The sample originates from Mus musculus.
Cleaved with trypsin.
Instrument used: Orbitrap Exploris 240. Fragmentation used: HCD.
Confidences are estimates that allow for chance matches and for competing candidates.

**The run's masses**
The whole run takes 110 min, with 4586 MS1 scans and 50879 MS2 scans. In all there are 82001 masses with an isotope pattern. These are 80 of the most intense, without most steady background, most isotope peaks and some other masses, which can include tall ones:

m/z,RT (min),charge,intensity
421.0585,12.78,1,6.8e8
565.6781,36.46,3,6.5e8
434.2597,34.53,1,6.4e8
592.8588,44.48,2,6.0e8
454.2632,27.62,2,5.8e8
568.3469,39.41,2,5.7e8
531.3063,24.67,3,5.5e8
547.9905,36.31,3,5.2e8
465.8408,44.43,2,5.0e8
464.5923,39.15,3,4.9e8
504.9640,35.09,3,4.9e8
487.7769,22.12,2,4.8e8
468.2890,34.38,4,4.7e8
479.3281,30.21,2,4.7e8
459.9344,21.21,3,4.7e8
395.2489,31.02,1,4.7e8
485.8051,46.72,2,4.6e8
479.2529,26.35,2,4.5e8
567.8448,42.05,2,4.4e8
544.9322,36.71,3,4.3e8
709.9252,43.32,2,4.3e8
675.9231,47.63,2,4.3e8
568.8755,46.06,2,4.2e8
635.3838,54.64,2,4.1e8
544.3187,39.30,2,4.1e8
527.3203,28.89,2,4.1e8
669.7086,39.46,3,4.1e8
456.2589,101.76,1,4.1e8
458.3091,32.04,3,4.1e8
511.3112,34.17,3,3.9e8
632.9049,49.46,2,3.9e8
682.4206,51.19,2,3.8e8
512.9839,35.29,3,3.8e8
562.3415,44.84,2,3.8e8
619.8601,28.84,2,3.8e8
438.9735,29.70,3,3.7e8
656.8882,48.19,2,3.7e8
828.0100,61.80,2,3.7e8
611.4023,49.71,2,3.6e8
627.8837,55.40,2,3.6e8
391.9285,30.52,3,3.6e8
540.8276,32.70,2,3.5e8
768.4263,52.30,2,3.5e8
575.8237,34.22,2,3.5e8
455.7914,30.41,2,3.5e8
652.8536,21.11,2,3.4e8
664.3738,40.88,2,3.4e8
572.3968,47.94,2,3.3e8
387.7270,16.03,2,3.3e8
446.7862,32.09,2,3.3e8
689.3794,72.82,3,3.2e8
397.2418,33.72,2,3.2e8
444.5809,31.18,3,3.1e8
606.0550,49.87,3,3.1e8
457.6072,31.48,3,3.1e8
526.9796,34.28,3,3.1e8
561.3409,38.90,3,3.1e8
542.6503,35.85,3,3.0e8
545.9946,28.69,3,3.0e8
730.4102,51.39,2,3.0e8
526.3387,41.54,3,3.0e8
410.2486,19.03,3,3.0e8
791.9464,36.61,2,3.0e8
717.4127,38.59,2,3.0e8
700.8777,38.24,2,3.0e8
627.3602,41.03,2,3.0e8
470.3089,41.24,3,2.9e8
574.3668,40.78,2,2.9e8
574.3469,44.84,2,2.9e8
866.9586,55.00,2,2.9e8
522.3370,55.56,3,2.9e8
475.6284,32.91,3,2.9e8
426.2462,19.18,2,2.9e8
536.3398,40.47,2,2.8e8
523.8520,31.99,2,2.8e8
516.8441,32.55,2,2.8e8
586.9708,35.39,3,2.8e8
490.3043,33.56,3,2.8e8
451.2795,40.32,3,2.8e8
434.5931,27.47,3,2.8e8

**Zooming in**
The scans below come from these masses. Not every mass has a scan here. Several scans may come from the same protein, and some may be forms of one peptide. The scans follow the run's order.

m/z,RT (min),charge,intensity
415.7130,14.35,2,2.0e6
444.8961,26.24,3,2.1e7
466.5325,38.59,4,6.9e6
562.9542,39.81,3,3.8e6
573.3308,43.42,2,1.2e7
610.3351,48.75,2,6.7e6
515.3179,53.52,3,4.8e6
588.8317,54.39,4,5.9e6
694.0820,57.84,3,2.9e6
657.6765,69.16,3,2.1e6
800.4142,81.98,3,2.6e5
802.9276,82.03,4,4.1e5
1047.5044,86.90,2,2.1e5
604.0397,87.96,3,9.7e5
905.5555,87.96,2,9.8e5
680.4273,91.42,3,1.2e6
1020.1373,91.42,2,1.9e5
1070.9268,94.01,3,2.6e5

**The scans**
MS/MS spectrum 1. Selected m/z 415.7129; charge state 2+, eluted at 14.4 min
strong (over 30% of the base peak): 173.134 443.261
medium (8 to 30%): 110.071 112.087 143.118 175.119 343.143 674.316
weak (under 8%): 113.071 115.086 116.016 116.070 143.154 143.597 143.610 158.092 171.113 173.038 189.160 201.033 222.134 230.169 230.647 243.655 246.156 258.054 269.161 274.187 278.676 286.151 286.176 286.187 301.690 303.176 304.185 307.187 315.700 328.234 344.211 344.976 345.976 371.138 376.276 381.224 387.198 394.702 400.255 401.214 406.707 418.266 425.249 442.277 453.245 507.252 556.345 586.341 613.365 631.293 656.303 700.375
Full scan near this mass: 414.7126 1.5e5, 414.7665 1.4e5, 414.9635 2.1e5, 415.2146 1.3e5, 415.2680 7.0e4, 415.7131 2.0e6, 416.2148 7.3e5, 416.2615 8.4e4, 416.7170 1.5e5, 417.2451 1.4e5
Sequences that fit: no confident match

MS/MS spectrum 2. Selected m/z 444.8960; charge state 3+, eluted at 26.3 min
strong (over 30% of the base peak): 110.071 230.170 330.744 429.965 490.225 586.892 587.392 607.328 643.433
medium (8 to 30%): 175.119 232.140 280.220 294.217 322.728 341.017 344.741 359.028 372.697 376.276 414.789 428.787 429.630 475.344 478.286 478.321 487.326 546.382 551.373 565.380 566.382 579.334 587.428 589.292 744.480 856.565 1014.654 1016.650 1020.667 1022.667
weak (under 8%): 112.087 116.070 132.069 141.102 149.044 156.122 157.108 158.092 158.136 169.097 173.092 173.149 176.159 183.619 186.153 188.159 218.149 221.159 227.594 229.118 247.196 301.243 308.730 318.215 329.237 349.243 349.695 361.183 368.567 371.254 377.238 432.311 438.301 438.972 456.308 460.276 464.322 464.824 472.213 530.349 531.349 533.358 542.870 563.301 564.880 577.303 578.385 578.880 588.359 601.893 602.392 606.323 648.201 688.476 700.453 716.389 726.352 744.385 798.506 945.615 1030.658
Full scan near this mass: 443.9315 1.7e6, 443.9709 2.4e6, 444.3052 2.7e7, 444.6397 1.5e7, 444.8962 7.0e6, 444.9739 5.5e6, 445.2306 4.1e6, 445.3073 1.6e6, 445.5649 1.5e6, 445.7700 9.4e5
Sequences that fit:
1) [TMT6plex]-FTEHVEEGR	0.99
Annotated peaks: y1+ = 175.119, y2+ = 232.140, y3+ = 361.183, y4+ = 490.225, y5+ = 589.292, y6+ = 726.352, b1+ = 377.238, b2+ = 478.286, b3+ = 607.328, b4+ = 744.385, b4++ = 372.697, y1-H2O+ = 157.108, y1-NH3+ = 158.092, y4-H2O+ = 472.213, b2-H2O+ = 460.276, a1+ = 349.243, a3+ = 579.334, a4+ = 716.389, imm. H = 110.071, imm. R-NH3 = 112.087, cleaved tag = 230.170

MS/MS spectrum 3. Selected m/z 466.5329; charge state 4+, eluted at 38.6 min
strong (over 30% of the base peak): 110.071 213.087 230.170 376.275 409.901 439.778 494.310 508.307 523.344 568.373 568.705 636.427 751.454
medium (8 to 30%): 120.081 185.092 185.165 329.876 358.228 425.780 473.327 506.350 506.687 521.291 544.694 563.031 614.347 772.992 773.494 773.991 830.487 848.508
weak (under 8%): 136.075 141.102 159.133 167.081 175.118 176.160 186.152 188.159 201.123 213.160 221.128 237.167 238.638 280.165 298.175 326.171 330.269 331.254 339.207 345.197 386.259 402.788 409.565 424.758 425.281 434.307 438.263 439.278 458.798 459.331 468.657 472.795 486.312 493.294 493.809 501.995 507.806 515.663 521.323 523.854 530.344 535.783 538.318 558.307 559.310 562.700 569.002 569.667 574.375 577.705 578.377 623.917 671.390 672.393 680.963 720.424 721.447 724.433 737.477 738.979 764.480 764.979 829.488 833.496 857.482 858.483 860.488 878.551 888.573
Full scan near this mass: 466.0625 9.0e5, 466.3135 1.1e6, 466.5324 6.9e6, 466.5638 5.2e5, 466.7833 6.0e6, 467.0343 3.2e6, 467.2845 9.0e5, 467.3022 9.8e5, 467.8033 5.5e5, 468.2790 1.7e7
Sequences that fit:
1) [TMT6plex]-QYK[TMT6plex]HPDIFK[TMT6plex]	0.99
Annotated peaks: y1+ = 376.275, y2+ = 523.344, y3+ = 636.427, y4+ = 751.454, y5+ = 848.508, y5++ = 424.758, b1+ = 358.228, b2+ = 521.291, b3+ = 878.551, b3++ = 439.778, b4++ = 508.307, b4+++ = 339.207, b6++ = 614.347, b6+++ = 409.901, int(PDI) = 326.171, imm. H = 110.071, imm. F = 120.081, imm. Y = 136.075, cleaved tag = 230.170

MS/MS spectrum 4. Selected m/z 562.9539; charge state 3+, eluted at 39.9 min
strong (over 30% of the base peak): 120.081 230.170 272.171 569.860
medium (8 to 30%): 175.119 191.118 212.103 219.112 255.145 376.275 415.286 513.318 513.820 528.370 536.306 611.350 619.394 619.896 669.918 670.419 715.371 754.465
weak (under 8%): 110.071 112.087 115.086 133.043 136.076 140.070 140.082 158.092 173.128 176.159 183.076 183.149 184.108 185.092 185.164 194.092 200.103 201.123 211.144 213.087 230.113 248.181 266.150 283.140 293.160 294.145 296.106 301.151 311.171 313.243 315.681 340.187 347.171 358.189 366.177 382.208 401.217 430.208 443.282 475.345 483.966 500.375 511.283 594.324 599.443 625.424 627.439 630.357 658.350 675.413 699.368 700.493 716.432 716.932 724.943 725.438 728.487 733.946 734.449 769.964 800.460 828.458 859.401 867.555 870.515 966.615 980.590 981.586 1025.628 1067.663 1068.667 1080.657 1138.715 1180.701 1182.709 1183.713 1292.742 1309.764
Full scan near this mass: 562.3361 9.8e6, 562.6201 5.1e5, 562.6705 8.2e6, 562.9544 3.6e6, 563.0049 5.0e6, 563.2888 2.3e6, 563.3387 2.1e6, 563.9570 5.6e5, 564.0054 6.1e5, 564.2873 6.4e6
Sequences that fit:
1) [TMT6plex]-HSGFGLC[Carbamidomethyl]YC[Carbamidomethyl]K[TMT6plex]	0.99
Annotated peaks: y1+ = 376.275, y2+ = 536.306, y3+ = 699.368, y4+ = 859.401, b3+ = 511.283, b4+ = 658.350, b5+ = 715.371, b5++ = 358.189, b6+ = 828.458, a4+ = 630.357, a6+ = 800.460, imm. H = 110.071, imm. F = 120.081, imm. C(cam) = 133.043, imm. Y = 136.076, cleaved tag = 230.170

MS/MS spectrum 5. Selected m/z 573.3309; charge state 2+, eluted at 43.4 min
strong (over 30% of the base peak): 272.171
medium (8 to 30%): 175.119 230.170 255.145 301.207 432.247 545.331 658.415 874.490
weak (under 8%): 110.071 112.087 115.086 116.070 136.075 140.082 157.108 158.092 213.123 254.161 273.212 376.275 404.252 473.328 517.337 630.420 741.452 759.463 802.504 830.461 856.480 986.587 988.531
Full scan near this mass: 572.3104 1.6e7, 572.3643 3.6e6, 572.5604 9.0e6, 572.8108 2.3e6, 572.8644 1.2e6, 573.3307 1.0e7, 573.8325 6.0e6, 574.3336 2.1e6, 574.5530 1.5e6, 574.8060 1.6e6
Sequences that fit:
1) [TMT6plex]-AMLLTDPR	0.99
Annotated peaks: y1+ = 175.119, y2+ = 272.171, b1+ = 301.207, b2+ = 432.247, b3+ = 545.331, b4+ = 658.415, b5+ = 759.463, b6+ = 874.490, y1-H2O+ = 157.108, y1-NH3+ = 158.092, y2-H2O+ = 254.161, y2-NH3+ = 255.145, b5-H2O+ = 741.452, b6-H2O+ = 856.480, a1+ = 273.212, a2+ = 404.252, a3+ = 517.337, a4+ = 630.420, imm. R-NH3 = 112.087, cleaved tag = 230.170

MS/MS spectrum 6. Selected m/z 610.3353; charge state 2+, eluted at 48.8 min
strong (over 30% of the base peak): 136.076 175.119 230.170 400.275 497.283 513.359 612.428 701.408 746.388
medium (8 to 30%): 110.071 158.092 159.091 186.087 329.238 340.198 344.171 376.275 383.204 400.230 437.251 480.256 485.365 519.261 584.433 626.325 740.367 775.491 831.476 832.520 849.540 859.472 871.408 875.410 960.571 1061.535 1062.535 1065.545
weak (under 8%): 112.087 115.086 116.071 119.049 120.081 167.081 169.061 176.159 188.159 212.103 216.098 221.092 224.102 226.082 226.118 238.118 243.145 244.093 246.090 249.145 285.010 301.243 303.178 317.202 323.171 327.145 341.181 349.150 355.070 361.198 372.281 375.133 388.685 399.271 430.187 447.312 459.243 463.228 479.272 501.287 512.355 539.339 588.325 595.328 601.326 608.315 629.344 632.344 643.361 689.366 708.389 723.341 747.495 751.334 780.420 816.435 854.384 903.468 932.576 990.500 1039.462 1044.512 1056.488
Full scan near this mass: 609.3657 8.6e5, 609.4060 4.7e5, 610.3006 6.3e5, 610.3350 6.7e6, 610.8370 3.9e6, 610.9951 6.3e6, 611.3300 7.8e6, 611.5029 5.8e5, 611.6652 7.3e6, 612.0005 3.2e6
Sequences that fit:
1) [TMT6plex]-SSDLGGLWR	0.99
Annotated peaks: y1+ = 175.119, y2+ = 361.198, y5+ = 588.325, y6+ = 701.408, y7+ = 816.435, y8+ = 903.468, b1+ = 317.202, b3+ = 519.261, b4+ = 632.344, b5+ = 689.366, b6+ = 746.388, b7+ = 859.472, y1-NH3+ = 158.092, y2-NH3+ = 344.171, a7+ = 831.476, prec-H2O++ = 601.326, imm. R-NH3 = 112.087, imm. W = 159.091, cleaved tag = 230.170
Looks chimeric with: [TMT6plex]-VALVYGQMNEPPGAR/3 at m/z 611.00, with y3+ = 303.178, y4+ = 400.230, b2+ = 400.275, y5+ = 497.283, b3+ = 513.359, b4+ = 612.428, y6+ = 626.325, y7+ = 740.367, b5+ = 775.491, y8+ = 871.408, b7+ = 960.571, y10+ = 1056.488

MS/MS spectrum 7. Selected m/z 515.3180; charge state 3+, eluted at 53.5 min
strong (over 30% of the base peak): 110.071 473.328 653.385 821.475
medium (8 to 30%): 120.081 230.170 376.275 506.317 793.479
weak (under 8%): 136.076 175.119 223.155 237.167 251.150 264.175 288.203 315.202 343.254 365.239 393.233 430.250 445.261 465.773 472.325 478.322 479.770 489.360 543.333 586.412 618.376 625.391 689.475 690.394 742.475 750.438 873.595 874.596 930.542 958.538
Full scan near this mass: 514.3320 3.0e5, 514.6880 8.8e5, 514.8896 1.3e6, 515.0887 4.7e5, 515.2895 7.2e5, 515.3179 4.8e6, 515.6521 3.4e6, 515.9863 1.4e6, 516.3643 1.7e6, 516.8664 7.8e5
Sequences that fit:
1) [TMT6plex]-YIFPAHLPK[TMT6plex]	0.99
Annotated peaks: y1+ = 376.275, y2+ = 473.328, y2++ = 237.167, y3+ = 586.412, b1+ = 393.233, b2+ = 506.317, b3+ = 653.385, b4+ = 750.438, b5+ = 821.475, b6+ = 958.538, b6++ = 479.770, a1+ = 365.239, a2+ = 478.322, a3+ = 625.391, a5+ = 793.479, a6+ = 930.542, int(HL-CO) = 223.155, int(HL) = 251.150, imm. H = 110.071, imm. F = 120.081, imm. Y = 136.076, cleaved tag = 230.170

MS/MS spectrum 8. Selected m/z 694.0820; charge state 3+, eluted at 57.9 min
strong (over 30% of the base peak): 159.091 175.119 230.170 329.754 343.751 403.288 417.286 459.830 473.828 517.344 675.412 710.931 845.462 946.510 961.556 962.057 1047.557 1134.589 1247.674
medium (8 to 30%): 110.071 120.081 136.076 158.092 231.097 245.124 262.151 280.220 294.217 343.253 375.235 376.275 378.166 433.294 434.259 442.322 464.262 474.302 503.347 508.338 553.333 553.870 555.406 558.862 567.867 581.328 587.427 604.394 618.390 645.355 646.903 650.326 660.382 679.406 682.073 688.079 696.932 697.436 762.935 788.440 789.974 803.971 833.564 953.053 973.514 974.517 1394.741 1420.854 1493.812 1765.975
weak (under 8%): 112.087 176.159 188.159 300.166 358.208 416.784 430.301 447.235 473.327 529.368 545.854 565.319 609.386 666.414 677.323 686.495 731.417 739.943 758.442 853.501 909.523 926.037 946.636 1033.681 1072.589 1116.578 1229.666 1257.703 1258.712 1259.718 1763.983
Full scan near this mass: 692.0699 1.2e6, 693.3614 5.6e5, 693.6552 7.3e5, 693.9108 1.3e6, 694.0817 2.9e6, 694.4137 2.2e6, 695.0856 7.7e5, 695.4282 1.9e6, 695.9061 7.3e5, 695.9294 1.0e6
Sequences that fit:
1) [TMT6plex]-K[TMT6plex]VFLSTTGGAWVISR	0.99
Annotated peaks: y1+ = 175.119, y2+ = 262.151, y3+ = 375.235, y4+ = 474.302, y5+ = 660.382, y6+ = 731.417, y7+ = 788.440, y8+ = 845.462, y9+ = 946.510, y10+ = 1047.557, y11+ = 1134.589, y12+ = 1247.674, y13+ = 1394.741, y14+ = 1493.812, b1+ = 587.427, b1++ = 294.217, b2+ = 686.495, b2++ = 343.751, b3+ = 833.564, b3++ = 417.286, b4++ = 473.828, b5+ = 1033.681, b5++ = 517.344, b6++ = 567.867, b7++ = 618.390, b8++ = 646.903, b9++ = 675.412, b10+ = 1420.854, b10++ = 710.931, b11++ = 803.971, b12++ = 853.501, y1-NH3+ = 158.092, y2-NH3+ = 245.124, y3-NH3+ = 358.208, y11-H2O+ = 1116.578, y12-H2O+ = 1229.666, b5-H2O++ = 508.338, b6-H2O++ = 558.862, b7-H2O++ = 609.386, b9-H2O++ = 666.414, prec-H2O+++ = 688.079, imm. R-NH3 = 112.087, imm. F = 120.081, imm. W = 159.091, cleaved tag = 230.170

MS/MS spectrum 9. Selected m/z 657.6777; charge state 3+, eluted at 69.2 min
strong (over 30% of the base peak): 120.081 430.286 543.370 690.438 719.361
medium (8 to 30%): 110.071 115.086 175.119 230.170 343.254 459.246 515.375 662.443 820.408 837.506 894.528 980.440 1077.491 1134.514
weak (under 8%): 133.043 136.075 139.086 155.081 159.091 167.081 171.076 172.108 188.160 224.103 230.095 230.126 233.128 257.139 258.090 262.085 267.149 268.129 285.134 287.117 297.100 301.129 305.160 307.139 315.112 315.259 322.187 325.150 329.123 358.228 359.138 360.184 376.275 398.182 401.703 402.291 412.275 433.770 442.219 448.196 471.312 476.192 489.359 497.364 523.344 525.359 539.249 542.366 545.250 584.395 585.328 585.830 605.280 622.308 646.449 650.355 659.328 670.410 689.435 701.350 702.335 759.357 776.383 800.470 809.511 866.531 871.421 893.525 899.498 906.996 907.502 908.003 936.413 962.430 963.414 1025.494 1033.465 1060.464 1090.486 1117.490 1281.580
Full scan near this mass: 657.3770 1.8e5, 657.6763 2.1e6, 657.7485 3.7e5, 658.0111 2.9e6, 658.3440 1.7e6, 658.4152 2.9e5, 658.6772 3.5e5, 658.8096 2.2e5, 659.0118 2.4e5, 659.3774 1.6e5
Sequences that fit:
1) [TMT6plex]-LSIFFGPC[Carbamidomethyl]TPYHFR	0.99
Annotated peaks: y1+ = 175.119, y2+ = 322.187, y3+ = 459.246, y3++ = 230.126, y4+ = 622.308, y5+ = 719.361, y5++ = 360.184, y6+ = 820.408, y7+ = 980.440, y8+ = 1077.491, y8++ = 539.249, y9+ = 1134.514, y10+ = 1281.580, b1+ = 343.254, b2+ = 430.286, b3+ = 543.370, b4+ = 690.438, b5+ = 837.506, b6+ = 894.528, y2-NH3+ = 305.160, y3-NH3+ = 442.219, y4-NH3+ = 605.280, y5-NH3+ = 702.335, y6-H2O++ = 401.703, y7-H2O+ = 962.430, y7-NH3+ = 963.414, y8-NH3+ = 1060.464, y9-NH3+ = 1117.490, b2-H2O+ = 412.275, b3-H2O+ = 525.359, a1+ = 315.259, a2+ = 402.291, a3+ = 515.375, a4+ = 662.443, a5+ = 809.511, a6+ = 866.531, int(GP) = 155.081, int(PC[Carbamidomethyl]-CO) = 230.095, int(HF-CO) = 257.139, int(PC[Carbamidomethyl]) = 258.090, int(C[Carbamidomethyl]T) = 262.085, int(HF) = 285.134, int(YH) = 301.129, int(GPC[Carbamidomethyl]) = 315.112, int(PC[Carbamidomethyl]T) = 359.138, int(PYH) = 398.182, int(YHF) = 448.196, int(PYHF) = 545.250, imm. H = 110.071, imm. F = 120.081, imm. C(cam) = 133.043, imm. Y = 136.075, cleaved tag = 230.170

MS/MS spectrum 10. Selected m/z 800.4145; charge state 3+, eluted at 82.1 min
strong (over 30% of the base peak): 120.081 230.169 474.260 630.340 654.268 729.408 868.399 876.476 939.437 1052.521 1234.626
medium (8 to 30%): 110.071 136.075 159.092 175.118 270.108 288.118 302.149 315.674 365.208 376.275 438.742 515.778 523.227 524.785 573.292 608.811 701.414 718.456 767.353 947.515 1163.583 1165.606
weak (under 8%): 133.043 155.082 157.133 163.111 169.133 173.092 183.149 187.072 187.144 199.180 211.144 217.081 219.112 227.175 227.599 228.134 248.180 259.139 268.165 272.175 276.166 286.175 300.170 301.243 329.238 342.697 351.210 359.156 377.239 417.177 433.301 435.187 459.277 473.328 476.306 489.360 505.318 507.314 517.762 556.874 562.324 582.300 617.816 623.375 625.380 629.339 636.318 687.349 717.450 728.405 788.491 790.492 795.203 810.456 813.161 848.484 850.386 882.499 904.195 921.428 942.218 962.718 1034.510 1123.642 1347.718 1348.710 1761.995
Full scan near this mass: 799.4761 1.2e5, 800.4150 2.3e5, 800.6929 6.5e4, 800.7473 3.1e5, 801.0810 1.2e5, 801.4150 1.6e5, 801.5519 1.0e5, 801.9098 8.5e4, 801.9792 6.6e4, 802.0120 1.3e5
Sequences that fit:
1) [TMT6plex]-TQGNVFATDAILATLMSC[Carbamidomethyl]TR	0.99
Annotated peaks: y1+ = 175.118, y2+ = 276.166, y4+ = 523.227, y5+ = 654.268, y6+ = 767.353, y7+ = 868.399, y8+ = 939.437, y9+ = 1052.521, y10+ = 1165.606, b2+ = 459.277, b4+ = 630.340, b5+ = 729.408, b6+ = 876.476, b7+ = 947.515, b9+ = 1163.583, b10+ = 1234.626, b11+ = 1347.718, y2-NH3+ = 259.139, y7-H2O+ = 850.386, y8-H2O+ = 921.428, y9-H2O+ = 1034.510, y9-H2O++ = 517.762, a5+ = 701.414, a6+ = 848.484, int(AT-H2O) = 155.082, int(AT) = 173.092, int(DA) = 187.072, int(IL-CO) = 199.180, int(TD) = 217.081, int(FA) = 219.112, int(IL) = 227.175, int(LAT-H2O) = 268.165, int(ATD-H2O) = 270.108, int(LAT) = 286.175, int(ATD) = 288.118, int(ATDA) = 359.156, int(FATD) = 435.187, imm. F = 120.081, imm. C(cam) = 133.043, cleaved tag = 230.169, b11+ 13C = 1348.710

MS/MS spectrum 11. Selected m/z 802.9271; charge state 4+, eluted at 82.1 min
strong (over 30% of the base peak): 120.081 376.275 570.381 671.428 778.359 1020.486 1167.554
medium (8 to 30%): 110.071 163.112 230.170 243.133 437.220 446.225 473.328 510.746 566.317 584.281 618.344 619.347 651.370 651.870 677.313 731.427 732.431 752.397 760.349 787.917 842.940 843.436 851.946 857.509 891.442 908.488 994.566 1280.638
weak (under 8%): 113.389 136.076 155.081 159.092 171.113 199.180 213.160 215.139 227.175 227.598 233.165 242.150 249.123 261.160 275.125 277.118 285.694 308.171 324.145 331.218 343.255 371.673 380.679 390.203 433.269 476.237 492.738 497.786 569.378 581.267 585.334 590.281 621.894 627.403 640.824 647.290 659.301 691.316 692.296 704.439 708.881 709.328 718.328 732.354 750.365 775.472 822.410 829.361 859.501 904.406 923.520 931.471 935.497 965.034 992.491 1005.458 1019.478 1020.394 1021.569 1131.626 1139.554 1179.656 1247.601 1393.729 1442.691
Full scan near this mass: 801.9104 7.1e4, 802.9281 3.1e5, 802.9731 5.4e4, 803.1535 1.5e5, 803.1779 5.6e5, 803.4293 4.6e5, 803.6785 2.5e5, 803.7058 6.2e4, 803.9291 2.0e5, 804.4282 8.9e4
Sequences that fit:
1) [TMT6plex]-MDNSTIEFLLLQASDGIHHWTPPK[TMT6plex]	0.99
Annotated peaks: y1+ = 376.275, y2+ = 473.328, y3+ = 570.381, y3++ = 285.694, y4+ = 671.428, y5+ = 857.509, y6+ = 994.566, y6++ = 497.786, y7+ = 1131.626, y7++ = 566.317, y9++ = 651.370, y10++ = 708.881, y11++ = 752.397, y12++ = 787.917, y13++ = 851.946, y14++ = 908.488, y15++ = 965.034, y16++ = 1021.569, b2+ = 476.237, b3+ = 590.281, b4+ = 677.313, b5+ = 778.359, b6+ = 891.442, b7+ = 1020.486, b8+ = 1167.554, b9+ = 1280.638, b10+ = 1393.729, y13-H2O++ = 842.940, y13-NH3++ = 843.436, b4-H2O+ = 659.301, b5-H2O+ = 760.349, a5+ = 750.365, a7+ = 992.491, a8+ = 1139.554, int(GI) = 171.113, int(LL-CO) = 199.180, int(TI) = 215.139, int(LL) = 227.175, int(FL-CO) = 233.165, int(LQ) = 242.150, int(IE) = 243.133, int(EF-CO) = 249.123, int(FL) = 261.160, int(HH) = 275.125, int(EF) = 277.118, int(GIH) = 308.171, int(HW) = 324.145, int(IEF) = 390.203, imm. H = 110.071, imm. F = 120.081, imm. W = 159.092, cleaved tag = 230.170, y9++ 13C = 651.870

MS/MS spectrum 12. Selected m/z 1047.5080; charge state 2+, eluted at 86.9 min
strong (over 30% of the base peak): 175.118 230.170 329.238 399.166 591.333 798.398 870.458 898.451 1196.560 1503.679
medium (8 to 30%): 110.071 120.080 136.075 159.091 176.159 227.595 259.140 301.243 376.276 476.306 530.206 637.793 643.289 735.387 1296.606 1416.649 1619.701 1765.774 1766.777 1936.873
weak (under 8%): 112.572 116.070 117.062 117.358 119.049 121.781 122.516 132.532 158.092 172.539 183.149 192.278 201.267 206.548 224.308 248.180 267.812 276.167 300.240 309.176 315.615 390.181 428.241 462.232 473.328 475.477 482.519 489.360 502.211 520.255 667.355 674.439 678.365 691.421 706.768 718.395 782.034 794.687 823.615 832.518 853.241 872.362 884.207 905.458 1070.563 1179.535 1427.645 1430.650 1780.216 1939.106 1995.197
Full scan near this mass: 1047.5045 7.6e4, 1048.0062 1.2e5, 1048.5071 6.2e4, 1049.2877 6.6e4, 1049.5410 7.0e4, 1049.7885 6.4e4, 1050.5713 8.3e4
Sequences that fit:
1) [TMT6plex]-VFDSGYPWDMIFMTR	0.99
Annotated peaks: y1+ = 175.118, y2+ = 276.167, y5+ = 667.355, y6+ = 798.398, y9+ = 1196.560, y11+ = 1416.649, y12+ = 1503.679, y14+ = 1765.774, b1+ = 329.238, b2+ = 476.306, b3+ = 591.333, b4+ = 678.365, b5+ = 735.387, b6+ = 898.451, b9+ = 1296.606, b10+ = 1427.645, y1-NH3+ = 158.092, y2-NH3+ = 259.140, y3-NH3+ = 390.181, y9-NH3+ = 1179.535, a1+ = 301.243, a6+ = 870.458, int(PWD) = 399.166, int(PWDM) = 530.206, int(PWDMI) = 643.289, imm. F = 120.080, imm. Y = 136.075, imm. W = 159.091, cleaved tag = 230.170, y14+ 13C = 1766.777

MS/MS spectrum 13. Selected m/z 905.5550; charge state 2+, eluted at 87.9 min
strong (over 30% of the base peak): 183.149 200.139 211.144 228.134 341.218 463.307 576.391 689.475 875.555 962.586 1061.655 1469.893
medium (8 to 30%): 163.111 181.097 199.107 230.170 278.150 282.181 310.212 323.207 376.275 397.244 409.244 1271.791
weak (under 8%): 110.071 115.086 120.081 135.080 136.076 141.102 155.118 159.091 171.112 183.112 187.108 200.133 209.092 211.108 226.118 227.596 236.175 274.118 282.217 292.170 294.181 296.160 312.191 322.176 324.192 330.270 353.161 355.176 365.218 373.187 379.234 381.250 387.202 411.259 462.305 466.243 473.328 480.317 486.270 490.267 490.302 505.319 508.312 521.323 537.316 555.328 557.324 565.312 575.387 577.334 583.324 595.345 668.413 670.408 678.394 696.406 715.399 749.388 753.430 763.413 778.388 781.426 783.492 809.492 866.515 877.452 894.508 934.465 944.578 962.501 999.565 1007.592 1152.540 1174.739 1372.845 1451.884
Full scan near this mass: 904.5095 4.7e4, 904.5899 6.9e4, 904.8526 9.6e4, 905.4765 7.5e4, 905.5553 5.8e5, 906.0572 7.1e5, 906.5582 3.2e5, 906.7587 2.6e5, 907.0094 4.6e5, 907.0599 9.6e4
Sequences that fit:
1) NLLPTPIVSWLISK[TMT6plex]	0.99
Annotated peaks: y1+ = 376.275, y2+ = 463.307, y3+ = 576.391, y4+ = 689.475, y5+ = 875.555, y6+ = 962.586, y7+ = 1061.655, y8+ = 1174.739, y9+ = 1271.791, y10+ = 1372.845, y11+ = 1469.893, b2+ = 228.134, b3+ = 341.218, y6-H2O+ = 944.578, y11-H2O+ = 1451.884, b2-NH3+ = 211.108, b3-H2O+ = 323.207, b3-NH3+ = 324.192, a2+ = 200.139, int(PT-CO) = 171.112, int(PT-H2O) = 181.097, int(LP-CO) = 183.149, int(VS) = 187.108, int(PT) = 199.107, int(LP) = 211.144, int(SW) = 274.118, int(PTP-H2O) = 278.150, int(LPT-H2O) = 294.181, int(PTP) = 296.160, int(PIV) = 310.212, int(LPT) = 312.191, int(VSW-H2O) = 355.176, int(VSW) = 373.187, int(SWL) = 387.202, int(PIVS) = 397.244, int(LPTP) = 409.244, int(TPIV) = 411.259, int(IVSW) = 486.270, int(PTPIV) = 508.312, int(PIVSW) = 583.324, int(PTPIVS) = 595.345, int(PIVSWL) = 696.406, imm. W = 159.091, cleaved tag = 230.170

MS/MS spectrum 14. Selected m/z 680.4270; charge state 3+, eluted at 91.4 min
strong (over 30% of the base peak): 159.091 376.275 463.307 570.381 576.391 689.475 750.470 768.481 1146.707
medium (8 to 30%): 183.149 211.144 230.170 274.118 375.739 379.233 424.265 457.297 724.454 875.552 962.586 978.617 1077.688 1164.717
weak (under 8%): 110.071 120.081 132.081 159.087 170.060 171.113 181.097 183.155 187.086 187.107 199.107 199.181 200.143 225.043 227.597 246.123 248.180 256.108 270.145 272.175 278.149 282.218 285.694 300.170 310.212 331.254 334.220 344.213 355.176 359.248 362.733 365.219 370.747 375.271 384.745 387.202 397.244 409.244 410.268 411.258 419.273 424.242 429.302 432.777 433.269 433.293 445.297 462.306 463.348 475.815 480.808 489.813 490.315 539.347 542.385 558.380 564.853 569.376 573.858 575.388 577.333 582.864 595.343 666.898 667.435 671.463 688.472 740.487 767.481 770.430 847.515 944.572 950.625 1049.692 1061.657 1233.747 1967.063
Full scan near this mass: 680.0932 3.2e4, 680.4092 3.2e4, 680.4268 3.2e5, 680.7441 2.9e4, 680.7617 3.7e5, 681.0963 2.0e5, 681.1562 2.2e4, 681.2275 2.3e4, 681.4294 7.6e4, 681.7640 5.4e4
Relative to scan 13, this peptide measures about 229.16 Da heavier. The peaks in common include scan 13's y1+, y2+, y3+, y4+, y5+, y6+ and y7+. Moved by the same mass: scan 13's b2+ to 457.297, b3+ to 570.381.
Sequences that fit:
1) [TMT6plex]-NLLPTPIVSWLISK[TMT6plex]	0.99
Annotated peaks: y1+ = 376.275, y2+ = 463.307, y3+ = 576.391, y4+ = 689.475, y5+ = 875.552, y6+ = 962.586, y7+ = 1061.657, b1+ = 344.213, b2+ = 457.297, b3+ = 570.381, b4+ = 667.435, b5+ = 768.481, b7+ = 978.617, b8+ = 1077.688, b9+ = 1164.717, y1-NH3+ = 359.248, y2-H2O+ = 445.297, y3-H2O+ = 558.380, y4-H2O+ = 671.463, y6-H2O+ = 944.572, b5-H2O+ = 750.470, b6-H2O+ = 847.515, b9-H2O+ = 1146.707, a2+ = 429.302, a3+ = 542.385, a5+ = 740.487, a7+ = 950.625, a8+ = 1049.692, int(PT-CO) = 171.113, int(PT-H2O) = 181.097, int(LP-CO) = 183.149, int(VS) = 187.107, int(PT) = 199.107, int(LP) = 211.144, int(SW-CO) = 246.123, int(SW-H2O) = 256.108, int(WL-CO) = 272.175, int(SW) = 274.118, int(WL) = 300.170, int(PIV) = 310.212, int(SWL) = 387.202, int(PIVS) = 397.244, int(LPTP) = 409.244, int(TPIV) = 411.258, int(PTPIVS) = 595.343, imm. W = 159.091, cleaved tag = 230.170

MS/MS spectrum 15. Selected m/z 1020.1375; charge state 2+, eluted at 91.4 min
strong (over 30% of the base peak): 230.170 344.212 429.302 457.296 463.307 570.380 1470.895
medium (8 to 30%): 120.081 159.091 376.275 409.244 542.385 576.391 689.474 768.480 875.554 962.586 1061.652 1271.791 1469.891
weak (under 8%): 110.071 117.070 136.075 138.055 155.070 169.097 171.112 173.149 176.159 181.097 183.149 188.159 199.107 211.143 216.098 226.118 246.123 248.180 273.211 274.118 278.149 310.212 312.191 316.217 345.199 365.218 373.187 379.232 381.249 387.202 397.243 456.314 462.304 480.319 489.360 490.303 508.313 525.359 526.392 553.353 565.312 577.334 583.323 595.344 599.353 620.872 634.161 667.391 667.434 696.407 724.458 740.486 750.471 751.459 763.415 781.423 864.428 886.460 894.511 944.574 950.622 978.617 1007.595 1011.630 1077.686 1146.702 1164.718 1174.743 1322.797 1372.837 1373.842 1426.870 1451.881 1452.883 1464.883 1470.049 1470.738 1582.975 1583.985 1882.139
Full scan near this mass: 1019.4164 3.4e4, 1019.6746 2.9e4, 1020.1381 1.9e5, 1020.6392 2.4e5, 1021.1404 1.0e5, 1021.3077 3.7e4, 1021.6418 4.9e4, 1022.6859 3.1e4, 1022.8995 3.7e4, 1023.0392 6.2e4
Same neutral mass as scan 14, at another charge and at about the same time. The peaks in common include that scan's b9+, y1+, y2+, y3+, y4+, y5+, y6+ and y7+.
Sequences that fit:
1) [TMT6plex]-NLLPTPIVSWLISK[TMT6plex]	0.99
Annotated peaks: y1+ = 376.275, y2+ = 463.307, y3+ = 576.391, y4+ = 689.474, y5+ = 875.554, y6+ = 962.586, y7+ = 1061.652, y8+ = 1174.743, y9+ = 1271.791, y10+ = 1372.837, y11+ = 1469.891, y12+ = 1582.975, b1+ = 344.212, b2+ = 457.296, b3+ = 570.380, b4+ = 667.434, b5+ = 768.480, b7+ = 978.617, b8+ = 1077.686, b9+ = 1164.718, y6-H2O+ = 944.574, y11-H2O+ = 1451.881, b3-NH3+ = 553.353, b5-H2O+ = 750.471, b5-NH3+ = 751.459, b9-H2O+ = 1146.702, a1+ = 316.217, a2+ = 429.302, a3+ = 542.385, a5+ = 740.486, a7+ = 950.622, prec-NH3++ = 1011.630, int(PT-CO) = 171.112, int(PT-H2O) = 181.097, int(LP-CO) = 183.149, int(PT) = 199.107, int(LP) = 211.143, int(SW-CO) = 246.123, int(SW) = 274.118, int(PIV) = 310.212, int(LPT) = 312.191, int(VSW) = 373.187, int(SWL) = 387.202, int(PIVS) = 397.243, int(LPTP) = 409.244, int(PTPIV) = 508.313, int(PIVSW) = 583.323, int(PTPIVS) = 595.344, int(PIVSWL) = 696.407, imm. W = 159.091, cleaved tag = 230.170, y10+ 13C = 1373.842, y11-H2O+ 13C = 1452.883, y11+ 13C = 1470.895

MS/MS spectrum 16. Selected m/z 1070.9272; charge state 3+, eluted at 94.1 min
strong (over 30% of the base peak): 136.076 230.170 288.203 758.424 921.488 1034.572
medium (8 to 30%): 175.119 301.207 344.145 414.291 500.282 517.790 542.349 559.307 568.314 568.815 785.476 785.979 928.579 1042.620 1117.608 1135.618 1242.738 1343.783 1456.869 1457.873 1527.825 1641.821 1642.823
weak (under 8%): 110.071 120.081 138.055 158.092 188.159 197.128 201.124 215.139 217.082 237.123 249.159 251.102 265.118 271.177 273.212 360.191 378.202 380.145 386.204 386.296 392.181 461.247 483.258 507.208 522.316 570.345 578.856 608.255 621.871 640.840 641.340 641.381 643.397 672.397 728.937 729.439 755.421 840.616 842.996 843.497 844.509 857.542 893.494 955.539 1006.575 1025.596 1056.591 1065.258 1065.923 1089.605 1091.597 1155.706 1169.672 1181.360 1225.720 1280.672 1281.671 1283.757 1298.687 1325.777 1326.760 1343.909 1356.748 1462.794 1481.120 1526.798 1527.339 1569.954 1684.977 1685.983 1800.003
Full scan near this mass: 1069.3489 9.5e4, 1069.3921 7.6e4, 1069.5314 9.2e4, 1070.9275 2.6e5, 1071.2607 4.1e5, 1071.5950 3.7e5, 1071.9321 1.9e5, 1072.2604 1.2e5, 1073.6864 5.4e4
Sequences that fit:
1) [TMT6plex]-ALQTDYITYIDDLLTSINAK[TMT6plex]PDLR	0.99
Annotated peaks: y1+ = 175.119, y2+ = 288.203, y4+ = 500.282, y5+ = 857.542, y6+ = 928.579, y7+ = 1042.620, y8+ = 1155.706, y9+ = 1242.738, y9++ = 621.871, y10+ = 1343.783, y10++ = 672.397, y11+ = 1456.869, y11++ = 728.937, y12+ = 1569.954, y12++ = 785.476, y13+ = 1684.977, y13++ = 842.996, y14+ = 1800.003, b1+ = 301.207, b2+ = 414.291, b3+ = 542.349, b4+ = 643.397, b5+ = 758.424, b6+ = 921.488, b7+ = 1034.572, b8+ = 1135.618, b9+ = 1298.687, b11+ = 1526.798, b12+ = 1641.821, y1-NH3+ = 158.092, y2-NH3+ = 271.177, y3-NH3+ = 386.204, y4-NH3+ = 483.258, y7-NH3+ = 1025.596, y9-NH3+ = 1225.720, y10-H2O+ = 1325.777, y10-NH3+ = 1326.760, b8-H2O+ = 1117.608, b9-H2O+ = 1280.672, a1+ = 273.212, a2+ = 386.296, a6+ = 893.494, a7+ = 1006.575, prec-NH3+++ = 1065.258, int(IT-H2O) = 197.128, int(SI) = 201.124, int(IT) = 215.139, int(TD) = 217.082, int(TY-CO) = 237.123, int(TY) = 265.118, int(IDD) = 344.145, int(YIT-H2O) = 360.191, int(YIT) = 378.202, int(TDY) = 380.145, int(DYI) = 392.181, int(YIDD) = 507.208, int(K[TMT6plex]PD) = 570.345, int(AK[TMT6plex]PD) = 641.381, imm. Y = 136.076, cleaved tag = 230.170, y11++ 13C = 729.439, y12++ 13C = 785.979, y13++ 13C = 843.497, b9-H2O+ 13C = 1281.671, y11+ 13C = 1457.873, b12+ 13C = 1642.823, y13+ 13C = 1685.983

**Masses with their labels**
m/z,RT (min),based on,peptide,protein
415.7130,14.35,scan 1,unknown,-
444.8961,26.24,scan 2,[TMT6plex]-FTEHVEEGR,Fmo1
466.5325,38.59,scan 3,[TMT6plex]-QYK[TMT6plex]HPDIFK[TMT6plex],Fmo1
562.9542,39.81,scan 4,[TMT6plex]-HSGFGLC[Carbamidomethyl]YC[Carbamidomethyl]K[TMT6plex],Fmo1
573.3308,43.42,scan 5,[TMT6plex]-AMLLTDPR,Fmo1
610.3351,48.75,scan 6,[TMT6plex]-SSDLGGLWR,Fmo1
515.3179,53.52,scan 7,[TMT6plex]-YIFPAHLPK[TMT6plex],Fmo1
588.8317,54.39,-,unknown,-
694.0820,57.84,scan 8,[TMT6plex]-K[TMT6plex]VFLSTTGGAWVISR,Fmo1
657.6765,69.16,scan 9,[TMT6plex]-LSIFFGPC[Carbamidomethyl]TPYHFR,Fmo1
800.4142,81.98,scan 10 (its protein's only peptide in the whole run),[TMT6plex]-TQGNVFATDAILATLMSC[Carbamidomethyl]TR,Eif3d (rests on one peptide)
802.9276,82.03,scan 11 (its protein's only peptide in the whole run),[TMT6plex]-MDNSTIEFLLLQASDGIHHWTPPK[TMT6plex],Nudt2 (rests on one peptide)
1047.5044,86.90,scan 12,[TMT6plex]-VFDSGYPWDMIFMTR,Fmo1
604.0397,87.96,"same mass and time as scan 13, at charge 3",NLLPTPIVSWLISK[TMT6plex],Fmo1
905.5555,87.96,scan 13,NLLPTPIVSWLISK[TMT6plex],Fmo1
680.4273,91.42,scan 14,[TMT6plex]-NLLPTPIVSWLISK[TMT6plex],Fmo1
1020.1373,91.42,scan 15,[TMT6plex]-NLLPTPIVSWLISK[TMT6plex],Fmo1
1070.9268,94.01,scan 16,[TMT6plex]-ALQTDYITYIDDLLTSINAK[TMT6plex]PDLR,Fmo1

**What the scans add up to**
- Scans 2, 3, 4, 5, 6, 7, 8, 9, 12, 13, 14, 15 and 16: 11 peptides of Flavin-containing monooxygenase 1 (Fmo1, P50285). These scans cover residues 34-51, 175-183, 209-238, 245-258, 355-363, 417-458 and 461-474 of its 532 residues.